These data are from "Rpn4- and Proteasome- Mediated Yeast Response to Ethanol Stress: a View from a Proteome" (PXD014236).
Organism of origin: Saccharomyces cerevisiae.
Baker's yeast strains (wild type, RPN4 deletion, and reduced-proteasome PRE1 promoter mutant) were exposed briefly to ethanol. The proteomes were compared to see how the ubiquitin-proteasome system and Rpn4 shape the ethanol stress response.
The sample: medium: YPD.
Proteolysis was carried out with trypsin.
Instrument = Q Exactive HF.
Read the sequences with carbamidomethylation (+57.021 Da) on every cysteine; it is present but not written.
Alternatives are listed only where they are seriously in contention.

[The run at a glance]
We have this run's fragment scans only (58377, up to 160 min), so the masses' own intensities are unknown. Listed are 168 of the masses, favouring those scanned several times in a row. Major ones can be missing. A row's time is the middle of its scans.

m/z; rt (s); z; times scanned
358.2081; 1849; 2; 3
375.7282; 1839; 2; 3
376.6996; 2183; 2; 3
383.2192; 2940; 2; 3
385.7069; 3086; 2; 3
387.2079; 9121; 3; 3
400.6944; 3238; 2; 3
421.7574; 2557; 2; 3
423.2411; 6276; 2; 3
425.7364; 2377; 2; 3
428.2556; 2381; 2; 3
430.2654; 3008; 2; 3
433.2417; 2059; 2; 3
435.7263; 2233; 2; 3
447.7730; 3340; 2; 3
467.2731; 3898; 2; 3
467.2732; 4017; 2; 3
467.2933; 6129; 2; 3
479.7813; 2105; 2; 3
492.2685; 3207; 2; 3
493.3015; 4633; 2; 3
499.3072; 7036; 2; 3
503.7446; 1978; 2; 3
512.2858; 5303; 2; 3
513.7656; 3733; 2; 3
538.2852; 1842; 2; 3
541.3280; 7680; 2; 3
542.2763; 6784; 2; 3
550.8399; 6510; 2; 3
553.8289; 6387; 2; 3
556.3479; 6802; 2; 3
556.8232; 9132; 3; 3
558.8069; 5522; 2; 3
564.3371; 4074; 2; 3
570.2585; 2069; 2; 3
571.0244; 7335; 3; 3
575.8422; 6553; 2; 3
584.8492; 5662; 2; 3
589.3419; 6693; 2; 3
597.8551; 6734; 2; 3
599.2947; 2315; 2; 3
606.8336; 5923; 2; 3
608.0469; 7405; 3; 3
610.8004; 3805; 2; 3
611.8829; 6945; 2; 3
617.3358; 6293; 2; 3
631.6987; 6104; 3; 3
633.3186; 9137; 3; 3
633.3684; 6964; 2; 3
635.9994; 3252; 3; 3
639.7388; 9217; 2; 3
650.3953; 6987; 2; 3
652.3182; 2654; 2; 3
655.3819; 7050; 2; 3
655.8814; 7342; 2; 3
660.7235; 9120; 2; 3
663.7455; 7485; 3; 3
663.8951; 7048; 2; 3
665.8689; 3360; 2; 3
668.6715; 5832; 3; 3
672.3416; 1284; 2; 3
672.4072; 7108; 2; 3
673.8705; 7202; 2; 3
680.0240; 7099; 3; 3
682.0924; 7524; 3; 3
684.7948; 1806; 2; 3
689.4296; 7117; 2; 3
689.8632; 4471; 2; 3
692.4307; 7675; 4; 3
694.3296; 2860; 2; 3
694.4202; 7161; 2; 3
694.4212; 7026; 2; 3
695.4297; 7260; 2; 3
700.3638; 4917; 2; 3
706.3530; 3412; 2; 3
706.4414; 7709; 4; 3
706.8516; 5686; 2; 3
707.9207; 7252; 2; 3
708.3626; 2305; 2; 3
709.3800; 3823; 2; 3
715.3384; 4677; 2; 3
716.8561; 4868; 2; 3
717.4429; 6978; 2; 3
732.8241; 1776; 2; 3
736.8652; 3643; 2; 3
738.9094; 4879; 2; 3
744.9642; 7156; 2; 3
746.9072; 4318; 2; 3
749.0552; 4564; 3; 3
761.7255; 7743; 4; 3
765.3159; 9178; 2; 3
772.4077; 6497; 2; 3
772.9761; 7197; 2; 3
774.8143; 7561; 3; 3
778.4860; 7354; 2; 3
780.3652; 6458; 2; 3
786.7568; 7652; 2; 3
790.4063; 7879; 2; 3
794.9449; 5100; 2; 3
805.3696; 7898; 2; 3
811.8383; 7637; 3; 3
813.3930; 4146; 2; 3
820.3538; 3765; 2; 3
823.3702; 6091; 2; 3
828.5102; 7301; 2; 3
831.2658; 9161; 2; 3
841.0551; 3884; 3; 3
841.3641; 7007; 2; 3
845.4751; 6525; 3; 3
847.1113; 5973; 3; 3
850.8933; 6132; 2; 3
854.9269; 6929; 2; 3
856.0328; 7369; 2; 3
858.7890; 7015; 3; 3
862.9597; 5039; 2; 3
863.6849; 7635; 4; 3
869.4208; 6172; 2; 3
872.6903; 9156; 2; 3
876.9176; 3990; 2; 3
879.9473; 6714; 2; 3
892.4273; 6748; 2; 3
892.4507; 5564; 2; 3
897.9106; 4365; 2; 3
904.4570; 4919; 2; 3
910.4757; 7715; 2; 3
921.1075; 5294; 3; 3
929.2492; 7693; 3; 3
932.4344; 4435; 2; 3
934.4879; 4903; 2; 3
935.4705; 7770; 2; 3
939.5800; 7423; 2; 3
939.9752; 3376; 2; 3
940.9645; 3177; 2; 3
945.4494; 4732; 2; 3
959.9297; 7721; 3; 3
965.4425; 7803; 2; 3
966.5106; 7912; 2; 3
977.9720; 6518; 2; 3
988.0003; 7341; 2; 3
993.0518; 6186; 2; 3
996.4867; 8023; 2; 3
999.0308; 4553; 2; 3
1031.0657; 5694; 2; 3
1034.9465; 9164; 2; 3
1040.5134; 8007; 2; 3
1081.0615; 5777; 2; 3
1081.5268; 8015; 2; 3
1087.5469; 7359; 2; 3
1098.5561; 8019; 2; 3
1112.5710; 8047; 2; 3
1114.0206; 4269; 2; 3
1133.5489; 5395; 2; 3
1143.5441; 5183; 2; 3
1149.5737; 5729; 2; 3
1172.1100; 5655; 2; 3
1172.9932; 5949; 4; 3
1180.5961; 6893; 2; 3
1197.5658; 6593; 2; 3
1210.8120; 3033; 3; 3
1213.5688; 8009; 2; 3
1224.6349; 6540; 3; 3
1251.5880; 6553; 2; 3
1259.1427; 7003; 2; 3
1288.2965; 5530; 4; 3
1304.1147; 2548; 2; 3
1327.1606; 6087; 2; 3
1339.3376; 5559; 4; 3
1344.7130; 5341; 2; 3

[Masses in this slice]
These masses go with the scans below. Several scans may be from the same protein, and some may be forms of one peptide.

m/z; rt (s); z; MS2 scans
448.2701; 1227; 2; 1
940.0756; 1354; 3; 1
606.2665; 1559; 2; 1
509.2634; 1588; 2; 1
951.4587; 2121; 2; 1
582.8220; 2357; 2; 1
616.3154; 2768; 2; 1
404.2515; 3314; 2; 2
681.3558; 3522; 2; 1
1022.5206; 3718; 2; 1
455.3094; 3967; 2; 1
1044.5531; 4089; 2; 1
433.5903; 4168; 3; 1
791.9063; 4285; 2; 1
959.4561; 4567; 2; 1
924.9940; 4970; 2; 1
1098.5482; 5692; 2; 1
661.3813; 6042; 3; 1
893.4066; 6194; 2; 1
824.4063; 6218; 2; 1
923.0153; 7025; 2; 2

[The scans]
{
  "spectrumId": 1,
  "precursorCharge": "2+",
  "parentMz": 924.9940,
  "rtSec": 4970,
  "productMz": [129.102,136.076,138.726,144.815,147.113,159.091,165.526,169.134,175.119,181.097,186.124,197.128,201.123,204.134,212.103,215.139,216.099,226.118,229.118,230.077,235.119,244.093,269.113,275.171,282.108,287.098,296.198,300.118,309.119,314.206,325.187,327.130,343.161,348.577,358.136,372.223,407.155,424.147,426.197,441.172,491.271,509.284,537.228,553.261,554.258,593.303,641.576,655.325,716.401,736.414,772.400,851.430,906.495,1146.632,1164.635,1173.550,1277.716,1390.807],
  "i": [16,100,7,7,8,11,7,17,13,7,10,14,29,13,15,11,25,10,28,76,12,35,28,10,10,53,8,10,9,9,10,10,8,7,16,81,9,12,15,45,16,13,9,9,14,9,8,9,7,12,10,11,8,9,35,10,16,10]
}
Annotation: y1 at 147.113, y2 at 204.134, y3 at 275.171, y4 at 372.223, y5 at 509.284, y7 at 736.414, y8 at 851.430, y11 at 1164.635, y12 at 1277.716, y13 at 1390.807, b2 at 230.077, b3 at 287.098, b4 at 358.136, y1-H2O at 129.102, y2-H2O at 186.124, y11-H2O at 1146.632, b5-H2O at 441.172, b6-H2O at 554.258, TI-H2O internal at 197.128, LS internal at 201.123, TI internal at 215.139, PAG internal at 226.118, LD internal at 229.118, HP internal at 235.119, DGA internal at 244.093, ILS-H2O internal at 296.198, ILS internal at 314.206, DVQ internal at 343.161
Possible sequences:
1. NDGATILSLLDVQHPAGK, probability 99%

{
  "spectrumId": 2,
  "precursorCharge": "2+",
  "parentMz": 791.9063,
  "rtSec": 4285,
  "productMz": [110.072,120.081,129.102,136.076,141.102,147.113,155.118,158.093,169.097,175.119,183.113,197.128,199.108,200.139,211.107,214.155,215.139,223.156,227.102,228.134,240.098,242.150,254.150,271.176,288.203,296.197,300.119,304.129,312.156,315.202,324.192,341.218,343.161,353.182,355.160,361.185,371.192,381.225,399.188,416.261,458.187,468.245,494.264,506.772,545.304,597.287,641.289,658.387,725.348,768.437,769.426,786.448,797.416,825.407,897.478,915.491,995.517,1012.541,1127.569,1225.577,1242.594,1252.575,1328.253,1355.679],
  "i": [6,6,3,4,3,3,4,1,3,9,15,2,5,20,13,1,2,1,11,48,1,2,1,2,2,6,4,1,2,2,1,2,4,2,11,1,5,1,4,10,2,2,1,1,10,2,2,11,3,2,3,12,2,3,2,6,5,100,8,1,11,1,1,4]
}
Annotation: y1 at 175.119, y2 at 288.203, y3 at 416.261, y4 at 545.304, y5 at 658.387, y6 at 786.448, y7 at 915.491, y8 at 1012.541, y8++ at 506.772, y9 at 1127.569, y10 at 1242.594, y11 at 1355.679, b2 at 228.134, b3 at 341.218, y1-NH3 at 158.093, y2-NH3 at 271.176, y6-H2O at 768.437, y6-NH3 at 769.426, y7-H2O at 897.478, y8-NH3 at 995.517, y10-NH3 at 1225.577, b2-NH3 at 211.107, b3-NH3 at 324.192, a2 at 200.139, PE-CO internal at 199.108, QL-CO internal at 214.155, PE internal at 227.102, QL internal at 242.150, NID internal at 343.161, EQL-H2O internal at 353.182, PEQ internal at 355.160, EQL internal at 371.192, NIDD internal at 458.187, PEQL internal at 468.245, PEQLE internal at 597.287, PEQLEQ internal at 725.348
Possible sequences:
1. INIDDPEQLEQIR, probability 99%

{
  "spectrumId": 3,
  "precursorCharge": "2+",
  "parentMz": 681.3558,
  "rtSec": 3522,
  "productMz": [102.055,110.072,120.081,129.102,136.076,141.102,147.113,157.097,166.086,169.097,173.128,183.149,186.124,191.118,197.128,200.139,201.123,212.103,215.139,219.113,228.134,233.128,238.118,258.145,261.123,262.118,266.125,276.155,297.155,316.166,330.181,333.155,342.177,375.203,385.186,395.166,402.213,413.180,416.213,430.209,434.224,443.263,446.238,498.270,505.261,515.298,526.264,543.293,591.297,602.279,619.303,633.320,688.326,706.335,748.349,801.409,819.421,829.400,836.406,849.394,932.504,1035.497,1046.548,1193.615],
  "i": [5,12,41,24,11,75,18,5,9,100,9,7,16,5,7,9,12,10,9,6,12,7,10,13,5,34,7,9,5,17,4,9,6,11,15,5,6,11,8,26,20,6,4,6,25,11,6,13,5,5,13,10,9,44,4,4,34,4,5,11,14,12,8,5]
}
Annotation: y1 at 147.113, y2 at 276.155, y4 at 434.224, y5 at 505.261, y6 at 619.303, y7 at 706.335, y8 at 819.421, y9 at 932.504, y10 at 1046.548, y11 at 1193.615, b2 at 169.097, b3 at 316.166, b4 at 430.209, b5 at 543.293, y1-H2O at 129.102, y2-H2O at 258.145, y4-H2O at 416.213, y6-NH3 at 602.279, y7-H2O at 688.326, y8-H2O at 801.409, b4-NH3 at 413.180, b5-NH3 at 526.264, a2 at 141.102, a4 at 402.213, a5 at 515.298, IS-CO internal at 173.128, AF-CO internal at 191.118, NL-CO internal at 200.139, IS internal at 201.123, AF internal at 219.113, NL internal at 228.134, FN internal at 262.118, AFN internal at 333.155, FNL internal at 375.203, AFNL internal at 446.238, imm. E at 102.055, imm. F at 120.081
Possible sequences:
1. PAFNLISNAGTEK, probability 99%

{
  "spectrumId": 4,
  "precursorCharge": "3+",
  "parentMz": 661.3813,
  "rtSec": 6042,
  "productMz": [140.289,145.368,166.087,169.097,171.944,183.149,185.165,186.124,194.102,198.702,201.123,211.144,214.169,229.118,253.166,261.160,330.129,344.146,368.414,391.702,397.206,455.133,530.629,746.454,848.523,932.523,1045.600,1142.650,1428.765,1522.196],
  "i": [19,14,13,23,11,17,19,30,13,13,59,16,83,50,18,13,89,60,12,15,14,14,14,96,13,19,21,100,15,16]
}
Annotation: y6 at 746.454, y8 at 932.523, y9 at 1045.600, y10 at 1142.650, b3 at 330.129, DDL internal at 344.146, PLAD internal at 397.206
Possible sequences:
1. VDDLVLGKPLADLRPLFT, probability 90%

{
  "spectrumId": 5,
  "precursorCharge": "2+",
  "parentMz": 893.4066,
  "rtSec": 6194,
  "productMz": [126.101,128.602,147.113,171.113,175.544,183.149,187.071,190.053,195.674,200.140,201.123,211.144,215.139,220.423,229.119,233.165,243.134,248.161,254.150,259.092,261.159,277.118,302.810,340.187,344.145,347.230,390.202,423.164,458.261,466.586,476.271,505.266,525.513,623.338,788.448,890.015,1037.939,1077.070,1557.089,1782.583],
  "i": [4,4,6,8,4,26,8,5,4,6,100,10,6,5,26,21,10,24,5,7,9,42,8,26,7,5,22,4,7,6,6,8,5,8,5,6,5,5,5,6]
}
Annotation: y1 at 147.113, y2 at 248.161, y3 at 347.230, y4 at 476.271, y5 at 623.338, b2 at 229.119, b3 at 344.145, y4-H2O at 458.261, a2 at 201.123, ELF internal at 390.202
Possible sequences:
1. DLDDFGEEELFEVTK, probability 99%

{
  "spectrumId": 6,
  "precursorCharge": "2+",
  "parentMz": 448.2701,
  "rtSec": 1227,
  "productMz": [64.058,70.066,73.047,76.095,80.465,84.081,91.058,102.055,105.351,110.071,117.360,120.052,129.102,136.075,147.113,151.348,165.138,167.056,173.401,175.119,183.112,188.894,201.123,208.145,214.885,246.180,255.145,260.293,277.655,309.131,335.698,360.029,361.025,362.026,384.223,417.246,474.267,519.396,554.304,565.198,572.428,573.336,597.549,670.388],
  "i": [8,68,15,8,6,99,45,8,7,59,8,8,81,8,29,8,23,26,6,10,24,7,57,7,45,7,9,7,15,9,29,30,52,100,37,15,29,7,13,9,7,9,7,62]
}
Annotation: y1 at 175.119, y4 at 474.267, y5 at 573.336, y6 at 670.388, y6++ at 335.698, y7++ at 384.223, y2-NH3 at 255.145, b2-H2O at 208.145, imm. P at 70.066, imm. K-NH3 at 84.081
Possible sequences:
1. KPPVTTPR, probability 99%

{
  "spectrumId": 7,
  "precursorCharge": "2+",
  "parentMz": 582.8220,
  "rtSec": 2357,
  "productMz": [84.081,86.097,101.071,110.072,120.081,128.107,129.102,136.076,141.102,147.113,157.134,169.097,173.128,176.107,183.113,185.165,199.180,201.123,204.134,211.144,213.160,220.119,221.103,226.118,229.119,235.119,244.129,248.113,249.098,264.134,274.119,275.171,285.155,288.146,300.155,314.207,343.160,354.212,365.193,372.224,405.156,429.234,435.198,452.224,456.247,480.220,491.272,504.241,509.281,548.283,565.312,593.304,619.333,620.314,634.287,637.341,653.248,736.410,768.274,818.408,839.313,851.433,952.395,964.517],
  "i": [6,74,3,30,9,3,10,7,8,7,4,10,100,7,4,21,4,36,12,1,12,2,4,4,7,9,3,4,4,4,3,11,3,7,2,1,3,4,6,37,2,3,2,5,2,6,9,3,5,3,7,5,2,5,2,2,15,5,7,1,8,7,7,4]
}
Against scan 1, the neutral mass is about 684.34 Da lighter. The peaks in common include that scan's y1, y2, y3, y4, y5, y7 and y8.
Annotation: y1 at 147.113, y2 at 204.134, y3 at 275.171, y4 at 372.224, y5 at 509.281, y6 at 637.341, y7 at 736.410, y8 at 851.433, y9 at 964.517, b2 at 201.123, b3 at 314.207, b4 at 429.234, y1-H2O at 129.102, y4-H2O at 354.212, y6-NH3 at 620.314, b2-H2O at 183.113, a2 at 173.128, PA-CO internal at 141.102, PA internal at 169.097, PAG internal at 226.118, LD internal at 229.119, HP internal at 235.119, DVQ internal at 343.160, VQH internal at 365.193, LDVQ internal at 456.247, DVQH internal at 480.220, imm. K-NH3 at 84.081, imm. L/I at 86.097, imm. Q at 101.071, imm. H at 110.072
Possible sequences:
1. SLLDVQHPAGK, probability 99%

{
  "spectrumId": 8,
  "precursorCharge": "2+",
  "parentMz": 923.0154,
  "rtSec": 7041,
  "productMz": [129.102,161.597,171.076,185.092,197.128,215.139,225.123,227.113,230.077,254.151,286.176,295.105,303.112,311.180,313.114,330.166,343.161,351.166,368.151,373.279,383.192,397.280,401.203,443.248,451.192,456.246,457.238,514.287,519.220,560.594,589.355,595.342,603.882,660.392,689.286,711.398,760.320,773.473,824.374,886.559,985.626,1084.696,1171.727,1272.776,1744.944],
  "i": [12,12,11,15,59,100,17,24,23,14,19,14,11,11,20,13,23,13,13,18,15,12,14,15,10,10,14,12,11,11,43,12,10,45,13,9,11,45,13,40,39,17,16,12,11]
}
Annotation: y3 at 373.279, y5 at 589.355, y6 at 660.392, y7 at 773.473, y8 at 886.559, y9 at 985.626, y10 at 1084.696, y11 at 1171.727, y12 at 1272.776, y1-H2O at 129.102, b2-H2O at 225.123, a2 at 215.139, GDG internal at 230.077, SVV internal at 286.176, SEL internal at 330.166, IGDG internal at 343.161, VIIA internal at 397.280, IASE internal at 401.203, SELL internal at 443.248
Possible sequences:
1. EIGDGTTSVVIIASELLK, probability 99%

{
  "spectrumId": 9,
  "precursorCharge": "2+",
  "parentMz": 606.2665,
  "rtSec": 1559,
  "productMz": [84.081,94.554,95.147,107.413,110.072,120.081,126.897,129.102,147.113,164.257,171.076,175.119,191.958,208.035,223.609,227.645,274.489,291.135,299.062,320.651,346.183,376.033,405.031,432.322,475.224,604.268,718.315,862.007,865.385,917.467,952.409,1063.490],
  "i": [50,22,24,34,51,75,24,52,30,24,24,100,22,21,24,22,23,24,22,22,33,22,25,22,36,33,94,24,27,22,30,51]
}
Annotation: y1 at 175.119, y3 at 346.183, y4 at 475.224, y5 at 604.268, y6 at 718.315, y7 at 865.385, y8 at 952.409, imm. F at 120.081
Possible sequences:
1. GTTSFNEEGNR, probability 99%

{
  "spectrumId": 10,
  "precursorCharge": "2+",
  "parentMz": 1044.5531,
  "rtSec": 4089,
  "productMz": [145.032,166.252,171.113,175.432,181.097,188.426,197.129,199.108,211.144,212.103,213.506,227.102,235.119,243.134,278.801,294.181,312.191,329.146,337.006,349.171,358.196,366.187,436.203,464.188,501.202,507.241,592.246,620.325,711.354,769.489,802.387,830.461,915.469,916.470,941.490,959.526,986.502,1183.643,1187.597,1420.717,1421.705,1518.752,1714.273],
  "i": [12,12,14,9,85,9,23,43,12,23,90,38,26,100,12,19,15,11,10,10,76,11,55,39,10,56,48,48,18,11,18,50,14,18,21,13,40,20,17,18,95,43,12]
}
Annotation: y3 at 349.171, y4 at 436.203, y5 at 507.241, y6 at 620.325, y8 at 830.461, y11 at 1187.597, y13 at 1421.705, y13++ at 711.354, b2 at 243.134, y9-NH3 at 941.490, LPT-H2O internal at 294.181, LPT internal at 312.191, PHND internal at 464.188, PHNDQ internal at 592.246
Possible sequences:
1. EILPTIPHNDQPILASSDK, probability 90%

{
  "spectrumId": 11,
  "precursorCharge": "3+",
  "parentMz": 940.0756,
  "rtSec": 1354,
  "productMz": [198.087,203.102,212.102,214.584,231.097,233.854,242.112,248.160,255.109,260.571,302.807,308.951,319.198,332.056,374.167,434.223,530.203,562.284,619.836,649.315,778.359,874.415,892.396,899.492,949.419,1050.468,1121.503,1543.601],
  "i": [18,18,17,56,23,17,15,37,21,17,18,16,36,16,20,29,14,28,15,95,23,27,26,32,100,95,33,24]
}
Annotation: y2 at 248.160, y3 at 319.198, y4 at 434.223, y5 at 562.284, y6 at 649.315, y7 at 778.359, y8 at 892.396, y9 at 949.419, y10 at 1050.468, y11 at 1121.503, b4 at 374.167, b3-H2O at 255.109, TT internal at 203.102, TE internal at 231.097
Possible sequences:
1. GSQTTTNDSKEESTTEATGNESQDATK as its M+1 isotope, probability 80%
2. SGQTTTNDSKEESTTEATGNESQDATK as its M+1 isotope, probability 5%
The evidence is split between these peptides.

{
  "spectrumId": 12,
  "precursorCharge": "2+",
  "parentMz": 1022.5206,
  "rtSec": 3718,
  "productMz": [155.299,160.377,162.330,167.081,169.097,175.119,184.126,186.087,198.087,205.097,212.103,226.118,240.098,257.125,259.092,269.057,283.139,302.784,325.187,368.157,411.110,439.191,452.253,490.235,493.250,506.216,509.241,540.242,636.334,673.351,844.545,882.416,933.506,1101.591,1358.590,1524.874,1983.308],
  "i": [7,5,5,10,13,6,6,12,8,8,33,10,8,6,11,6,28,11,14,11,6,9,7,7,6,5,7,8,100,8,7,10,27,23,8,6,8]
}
Annotation: y4 at 452.253, y6 at 636.334, y9 at 933.506, y11 at 1101.591, b2 at 186.087, PAN internal at 283.139, NLP internal at 325.187
Possible sequences:
1. ANLPANSSTSPAPSIPSTGFK, probability 90%

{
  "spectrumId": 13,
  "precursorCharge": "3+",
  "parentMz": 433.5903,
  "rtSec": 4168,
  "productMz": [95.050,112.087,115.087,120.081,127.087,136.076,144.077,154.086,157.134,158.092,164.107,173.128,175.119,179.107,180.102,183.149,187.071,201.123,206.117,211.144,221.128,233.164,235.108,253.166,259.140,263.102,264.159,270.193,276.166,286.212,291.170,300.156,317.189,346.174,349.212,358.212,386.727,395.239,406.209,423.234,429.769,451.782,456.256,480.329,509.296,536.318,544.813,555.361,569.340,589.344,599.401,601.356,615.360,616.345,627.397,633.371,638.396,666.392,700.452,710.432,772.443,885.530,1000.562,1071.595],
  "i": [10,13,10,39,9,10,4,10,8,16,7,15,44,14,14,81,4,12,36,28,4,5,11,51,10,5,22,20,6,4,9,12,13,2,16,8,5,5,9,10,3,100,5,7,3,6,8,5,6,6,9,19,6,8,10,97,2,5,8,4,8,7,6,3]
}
Annotation: y1 at 175.119, y2 at 276.166, y3 at 423.234, y4 at 536.318, y5 at 633.371, y5++ at 317.189, y6++ at 395.239, y7++ at 451.782, y8++ at 509.296, y9++ at 544.813, y10++ at 601.356, b2 at 211.144, b6 at 666.392, y1-NH3 at 158.092, y2-NH3 at 259.140, y3-NH3 at 406.209, y5-H2O at 615.360, y5-NH3 at 616.345, y6-NH3 at 772.443, y6-NH3++ at 386.727, y7-NH3 at 885.530, y8-NH3 at 1000.562, y9-NH3 at 1071.595, a2 at 183.149, a6 at 638.396, AD internal at 187.071, LR internal at 270.193, LAD internal at 300.156, PLF internal at 358.212, ADLR internal at 456.256, LRPL internal at 480.329, imm. R-NH3 at 112.087, imm. F at 120.081
Possible sequences:
1. PLADLRPLFTR, probability 99%

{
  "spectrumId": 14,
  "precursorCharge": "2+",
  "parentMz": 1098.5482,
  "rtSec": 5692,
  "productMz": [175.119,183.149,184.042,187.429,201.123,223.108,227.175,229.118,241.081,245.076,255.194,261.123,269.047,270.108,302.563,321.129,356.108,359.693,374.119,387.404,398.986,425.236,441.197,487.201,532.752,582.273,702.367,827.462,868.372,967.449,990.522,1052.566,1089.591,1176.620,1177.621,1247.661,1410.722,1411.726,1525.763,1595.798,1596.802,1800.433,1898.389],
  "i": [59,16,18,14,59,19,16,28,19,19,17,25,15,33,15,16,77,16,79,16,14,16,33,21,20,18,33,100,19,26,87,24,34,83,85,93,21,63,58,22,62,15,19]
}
Annotation: y1 at 175.119, y7 at 827.462, y8 at 990.522, y9 at 1089.591, y10 at 1176.620, y11 at 1247.661, y12 at 1410.722, y14 at 1595.798, b3 at 374.119, b4 at 487.201, b2-H2O at 241.081, b3-H2O at 356.108, b5-H2O at 582.273, DI-CO internal at 201.123, II internal at 227.175, DI internal at 229.118, ED internal at 245.076, YP internal at 261.123, PVVE internal at 425.236, y10 M+1 at 1177.621, y12 M+1 at 1411.726, y14 M+1 at 1596.802
Possible sequences:
1. EEDIIANYASVYPVVEVER as its M+1 isotope, probability 90%
2. EEDIIAN[+0.9840]YASVYPVVEVER, probability 5%
The 1 Da shift has two readings: isotope or deamidation.

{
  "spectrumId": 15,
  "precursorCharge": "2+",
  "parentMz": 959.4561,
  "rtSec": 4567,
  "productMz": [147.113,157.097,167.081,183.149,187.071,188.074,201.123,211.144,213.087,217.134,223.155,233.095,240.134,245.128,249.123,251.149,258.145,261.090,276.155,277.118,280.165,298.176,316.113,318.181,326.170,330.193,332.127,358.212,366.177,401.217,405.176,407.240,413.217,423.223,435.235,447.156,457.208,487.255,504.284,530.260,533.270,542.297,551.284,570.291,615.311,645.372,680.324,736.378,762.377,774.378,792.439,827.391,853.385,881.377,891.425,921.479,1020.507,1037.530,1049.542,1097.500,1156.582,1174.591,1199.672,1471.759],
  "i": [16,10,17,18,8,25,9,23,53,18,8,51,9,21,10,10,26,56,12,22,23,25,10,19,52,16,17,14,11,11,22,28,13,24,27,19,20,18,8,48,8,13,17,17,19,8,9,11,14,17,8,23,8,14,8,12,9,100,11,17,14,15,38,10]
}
Annotation: y1 at 147.113, y2 at 276.155, y3 at 423.223, y4 at 551.284, y5 at 680.324, y6 at 827.391, y8 at 1037.530, y9 at 1174.591, y12 at 1471.759, y12++ at 736.378, b2 at 261.090, b3 at 332.127, b4 at 447.156, b8 at 881.377, y2-H2O at 258.145, y4-H2O at 533.270, y8-NH3 at 1020.507, y9-H2O at 1156.582, a2 at 233.095, a8 at 853.385, PSL-H2O internal at 280.165, PSL internal at 298.176, EAD internal at 316.113, PLF internal at 358.212, FEQ internal at 405.176, PSLH internal at 435.235, PLFE internal at 487.255, PLFEQ internal at 615.311, PSLHPL internal at 645.372, PLFEQF internal at 762.377
Possible sequences:
1. MEADPSLHPLFEQFEK, probability 99%

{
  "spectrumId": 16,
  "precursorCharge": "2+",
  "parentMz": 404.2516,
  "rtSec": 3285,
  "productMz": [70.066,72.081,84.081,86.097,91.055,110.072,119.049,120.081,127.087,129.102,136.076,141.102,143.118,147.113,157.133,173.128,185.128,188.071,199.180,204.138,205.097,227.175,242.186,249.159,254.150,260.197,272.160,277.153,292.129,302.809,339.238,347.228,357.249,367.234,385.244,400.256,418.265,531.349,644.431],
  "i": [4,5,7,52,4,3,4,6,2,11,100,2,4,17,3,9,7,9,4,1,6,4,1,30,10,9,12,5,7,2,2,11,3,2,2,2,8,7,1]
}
Annotation: y1 at 147.113, y2 at 260.197, y3 at 347.228, y4 at 418.265, y5 at 531.349, y6 at 644.431, b2 at 277.153, y1-H2O at 129.102, y2-H2O at 242.186, y4-H2O at 400.256, a2 at 249.159, LA-CO internal at 157.133, LA internal at 185.128, LL-CO internal at 199.180, LL internal at 227.175, LAS-H2O internal at 254.150, LAS internal at 272.160, LLAS internal at 385.244, imm. K-NH3 at 84.081, imm. L/I at 86.097, imm. Y at 136.076
Possible sequences:
1. YLLASLK, probability 99%

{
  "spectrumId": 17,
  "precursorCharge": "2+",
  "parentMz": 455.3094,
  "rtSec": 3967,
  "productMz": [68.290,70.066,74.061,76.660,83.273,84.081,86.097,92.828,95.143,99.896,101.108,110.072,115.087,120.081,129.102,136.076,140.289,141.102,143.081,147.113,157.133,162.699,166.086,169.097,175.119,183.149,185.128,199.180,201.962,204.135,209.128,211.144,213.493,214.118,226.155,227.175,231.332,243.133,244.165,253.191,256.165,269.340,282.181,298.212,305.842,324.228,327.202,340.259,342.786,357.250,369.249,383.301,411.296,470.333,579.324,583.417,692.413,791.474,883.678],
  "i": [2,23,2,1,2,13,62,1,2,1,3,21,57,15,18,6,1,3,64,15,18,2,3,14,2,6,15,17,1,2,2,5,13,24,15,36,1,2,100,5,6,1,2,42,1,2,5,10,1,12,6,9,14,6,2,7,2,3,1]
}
Annotation: y1 at 147.113, y2 at 244.165, y3 at 357.250, y4 at 470.333, y5 at 583.417, b2 at 143.081, b3 at 214.118, b4 at 327.202, y1-H2O at 129.102, y2-H2O at 226.155, a2 at 115.087, AL-CO internal at 157.133, IP-CO internal at 183.149, AL internal at 185.128, LL-CO internal at 199.180, IP internal at 211.144, LL internal at 227.175, AAL internal at 256.165, ALL internal at 298.212, IIP internal at 324.228, LLI internal at 340.259, AALL internal at 369.249, ALLI internal at 411.296, imm. P at 70.066, imm. K-NH3 at 84.081, imm. L/I at 86.097, imm. K at 101.108
Possible sequences:
1. AAALLIIPK, probability 99%

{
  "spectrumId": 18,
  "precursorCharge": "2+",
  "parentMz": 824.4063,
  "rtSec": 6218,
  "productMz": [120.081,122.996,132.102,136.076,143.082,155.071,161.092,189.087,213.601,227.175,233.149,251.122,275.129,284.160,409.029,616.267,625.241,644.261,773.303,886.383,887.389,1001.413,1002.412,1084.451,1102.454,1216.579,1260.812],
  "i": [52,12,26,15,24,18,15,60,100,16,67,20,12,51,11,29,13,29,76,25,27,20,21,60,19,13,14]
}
Annotation: y1 at 132.102, y2 at 233.149, b5 at 644.261, b6 at 773.303, b7 at 886.383, b8 at 1001.413, b9 at 1102.454, b9-H2O at 1084.451, a2 at 251.122, a5 at 616.267, ST-CO internal at 161.092, ST internal at 189.087, IL internal at 227.175, imm. F at 120.081, b7 M+1 at 887.389, b8 M+1 at 1002.412
Possible sequences:
1. MFNNHEIDTILSTL, probability 99%

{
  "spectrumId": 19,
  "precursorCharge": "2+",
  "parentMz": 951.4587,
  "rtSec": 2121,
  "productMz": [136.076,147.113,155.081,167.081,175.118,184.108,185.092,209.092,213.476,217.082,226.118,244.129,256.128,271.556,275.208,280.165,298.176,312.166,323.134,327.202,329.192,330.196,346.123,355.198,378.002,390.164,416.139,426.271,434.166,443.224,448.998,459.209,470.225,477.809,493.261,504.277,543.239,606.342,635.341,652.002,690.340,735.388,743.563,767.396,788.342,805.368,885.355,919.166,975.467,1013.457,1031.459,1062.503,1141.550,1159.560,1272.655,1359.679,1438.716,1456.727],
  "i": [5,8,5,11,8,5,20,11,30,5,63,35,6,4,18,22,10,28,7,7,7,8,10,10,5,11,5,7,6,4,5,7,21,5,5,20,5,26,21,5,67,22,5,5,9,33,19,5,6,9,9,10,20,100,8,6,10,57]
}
Annotation: y1 at 147.113, y2 at 275.208, y4 at 504.277, y6 at 690.340, y7 at 805.368, y9 at 975.467, y10 at 1062.503, y11 at 1159.560, y12 at 1272.655, y13 at 1359.679, y14 at 1456.727, b5 at 543.239, y7-NH3 at 788.342, y11-H2O at 1141.550, y14-H2O at 1438.716, PS-H2O internal at 167.081, PS internal at 185.092, DK internal at 244.129, PSA internal at 256.128, PSL-H2O internal at 280.165, PSL internal at 298.176, PSAV internal at 355.198, DGEN internal at 416.139, KPSL internal at 426.271, PSAVD internal at 470.225
Possible sequences:
1. DSDKPSLPSAVDGENDKK, probability 99%

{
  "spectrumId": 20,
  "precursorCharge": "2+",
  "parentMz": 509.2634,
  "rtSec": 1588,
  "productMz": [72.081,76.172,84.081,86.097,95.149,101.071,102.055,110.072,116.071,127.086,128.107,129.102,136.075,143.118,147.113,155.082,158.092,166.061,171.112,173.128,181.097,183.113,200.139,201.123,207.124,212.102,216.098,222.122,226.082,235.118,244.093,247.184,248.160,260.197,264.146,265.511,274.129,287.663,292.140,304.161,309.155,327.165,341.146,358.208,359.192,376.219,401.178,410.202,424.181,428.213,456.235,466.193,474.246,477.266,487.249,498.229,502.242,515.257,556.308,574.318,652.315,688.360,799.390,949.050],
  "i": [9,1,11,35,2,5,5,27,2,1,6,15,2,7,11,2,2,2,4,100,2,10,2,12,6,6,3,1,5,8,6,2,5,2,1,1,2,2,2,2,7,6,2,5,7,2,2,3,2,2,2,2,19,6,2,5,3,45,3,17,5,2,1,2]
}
Annotation: y1 at 147.113, y2 at 248.160, y3 at 376.219, y4 at 477.266, y5 at 574.318, y5++ at 287.663, y6 at 688.360, b2 at 201.123, y1-H2O at 129.102, y3-H2O at 358.208, y3-NH3 at 359.192, y5-H2O at 556.308, y7-H2O at 799.390, b2-H2O at 183.113, a2 at 173.128, NP internal at 212.102, EN-CO internal at 216.098, EN-H2O internal at 226.082, EN internal at 244.093, PTQ-H2O internal at 309.155, PTQ internal at 327.165, ENP internal at 341.146, PTQT internal at 428.213, imm. K-NH3 at 84.081, imm. L/I at 86.097, imm. Q at 101.071, imm. E at 102.055
Possible sequences:
1. SIENPTQTK, probability 99%

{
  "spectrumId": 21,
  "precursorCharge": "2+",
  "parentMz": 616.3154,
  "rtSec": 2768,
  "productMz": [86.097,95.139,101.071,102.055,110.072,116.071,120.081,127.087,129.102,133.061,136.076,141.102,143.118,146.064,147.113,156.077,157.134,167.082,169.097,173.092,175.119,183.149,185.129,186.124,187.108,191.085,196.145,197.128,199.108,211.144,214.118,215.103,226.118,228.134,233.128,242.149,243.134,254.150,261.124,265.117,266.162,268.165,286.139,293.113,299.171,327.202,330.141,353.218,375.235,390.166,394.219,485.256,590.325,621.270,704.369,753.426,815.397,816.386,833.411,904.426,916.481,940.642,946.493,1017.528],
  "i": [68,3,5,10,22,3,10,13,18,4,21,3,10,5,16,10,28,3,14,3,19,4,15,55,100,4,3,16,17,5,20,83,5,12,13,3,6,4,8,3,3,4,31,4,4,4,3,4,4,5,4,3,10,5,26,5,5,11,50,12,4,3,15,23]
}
Annotation: y1 at 175.119, y3 at 375.235, y5 at 590.325, y6 at 704.369, y7 at 833.411, y8 at 946.493, y9 at 1017.528, b2 at 215.103, b3 at 286.139, y7-H2O at 815.397, y7-NH3 at 816.386, a2 at 187.108, AI-CO internal at 157.134, AI internal at 185.129, IE internal at 243.134, NNT internal at 330.141, imm. L/I at 86.097, imm. E at 102.055
Possible sequences:
1. DVAIENNTLSR, probability 99%

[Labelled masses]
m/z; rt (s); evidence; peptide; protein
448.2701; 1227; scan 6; KPPVTTPR; NET1
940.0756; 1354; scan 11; GSQTTTNDSKEESTTEATGNESQDATK as its M+1 isotope (uncertain); NUP2, if the peptide is right
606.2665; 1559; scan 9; GTTSFNEEGNR; NET1
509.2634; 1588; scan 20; SIENPTQTK; NUP2
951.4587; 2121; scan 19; DSDKPSLPSAVDGENDKK; NUP2
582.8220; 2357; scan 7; SLLDVQHPAGK; TCP1
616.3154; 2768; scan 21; DVAIENNTLSR; RRP43
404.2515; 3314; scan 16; YLLASLK; RPN9
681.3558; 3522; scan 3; PAFNLISNAGTEK; NUP2
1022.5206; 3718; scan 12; ANLPANSSTSPAPSIPSTGFK; NUP2
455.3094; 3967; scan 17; AAALLIIPK; TCP1
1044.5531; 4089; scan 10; EILPTIPHNDQPILASSDK; NET1
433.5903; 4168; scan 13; PLADLRPLFTR; NUP2
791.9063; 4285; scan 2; INIDDPEQLEQIR; TCP1
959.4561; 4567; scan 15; MEADPSLHPLFEQFEK; RPN9
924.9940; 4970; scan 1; NDGATILSLLDVQHPAGK; TCP1
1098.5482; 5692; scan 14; EEDIIANYASVYPVVEVER as its M+1 isotope; RRP43
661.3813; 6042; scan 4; VDDLVLGKPLADLRPLFT; NUP2
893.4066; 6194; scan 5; DLDDFGEEELFEVTK; RRP43
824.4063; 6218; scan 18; MFNNHEIDTILSTL; RPN9
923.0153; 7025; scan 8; EIGDGTTSVVIIASELLK; TCP1

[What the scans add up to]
- Scans 1, 2, 7, 8 and 17: 5 peptides of T-complex protein 1 subunit alpha (TCP1, P12612). These scans cover residues 64-81, 93-110, 262-274 and 452-460 of its 559 residues.
- Scans 3, 4, 12, 13, 19 and 20: 6 peptides of Nucleoporin NUP2 (NUP2, P32499). These scans cover residues 104-122, 137-145, 414-426, 450-467 and 531-551 of its 720 residues. Scan 11 may belong here too.
- Scans 5, 14 and 21: 3 peptides of Exosome complex component RRP43 (RRP43, P25359). These scans cover residues 51-61 and 105-138 of its 394 residues.
- Scans 6, 9 and 10: 3 peptides of Nucleolar protein NET1 (NET1, P47035). These scans cover residues 352-359, 542-560 and 837-847 of its 1189 residues.
- Scans 15, 16 and 18: 3 peptides of 26S proteasome regulatory subunit RPN9 (RPN9, Q04062). These scans cover residues 1-14, 16-31 and 81-87 of its 393 residues.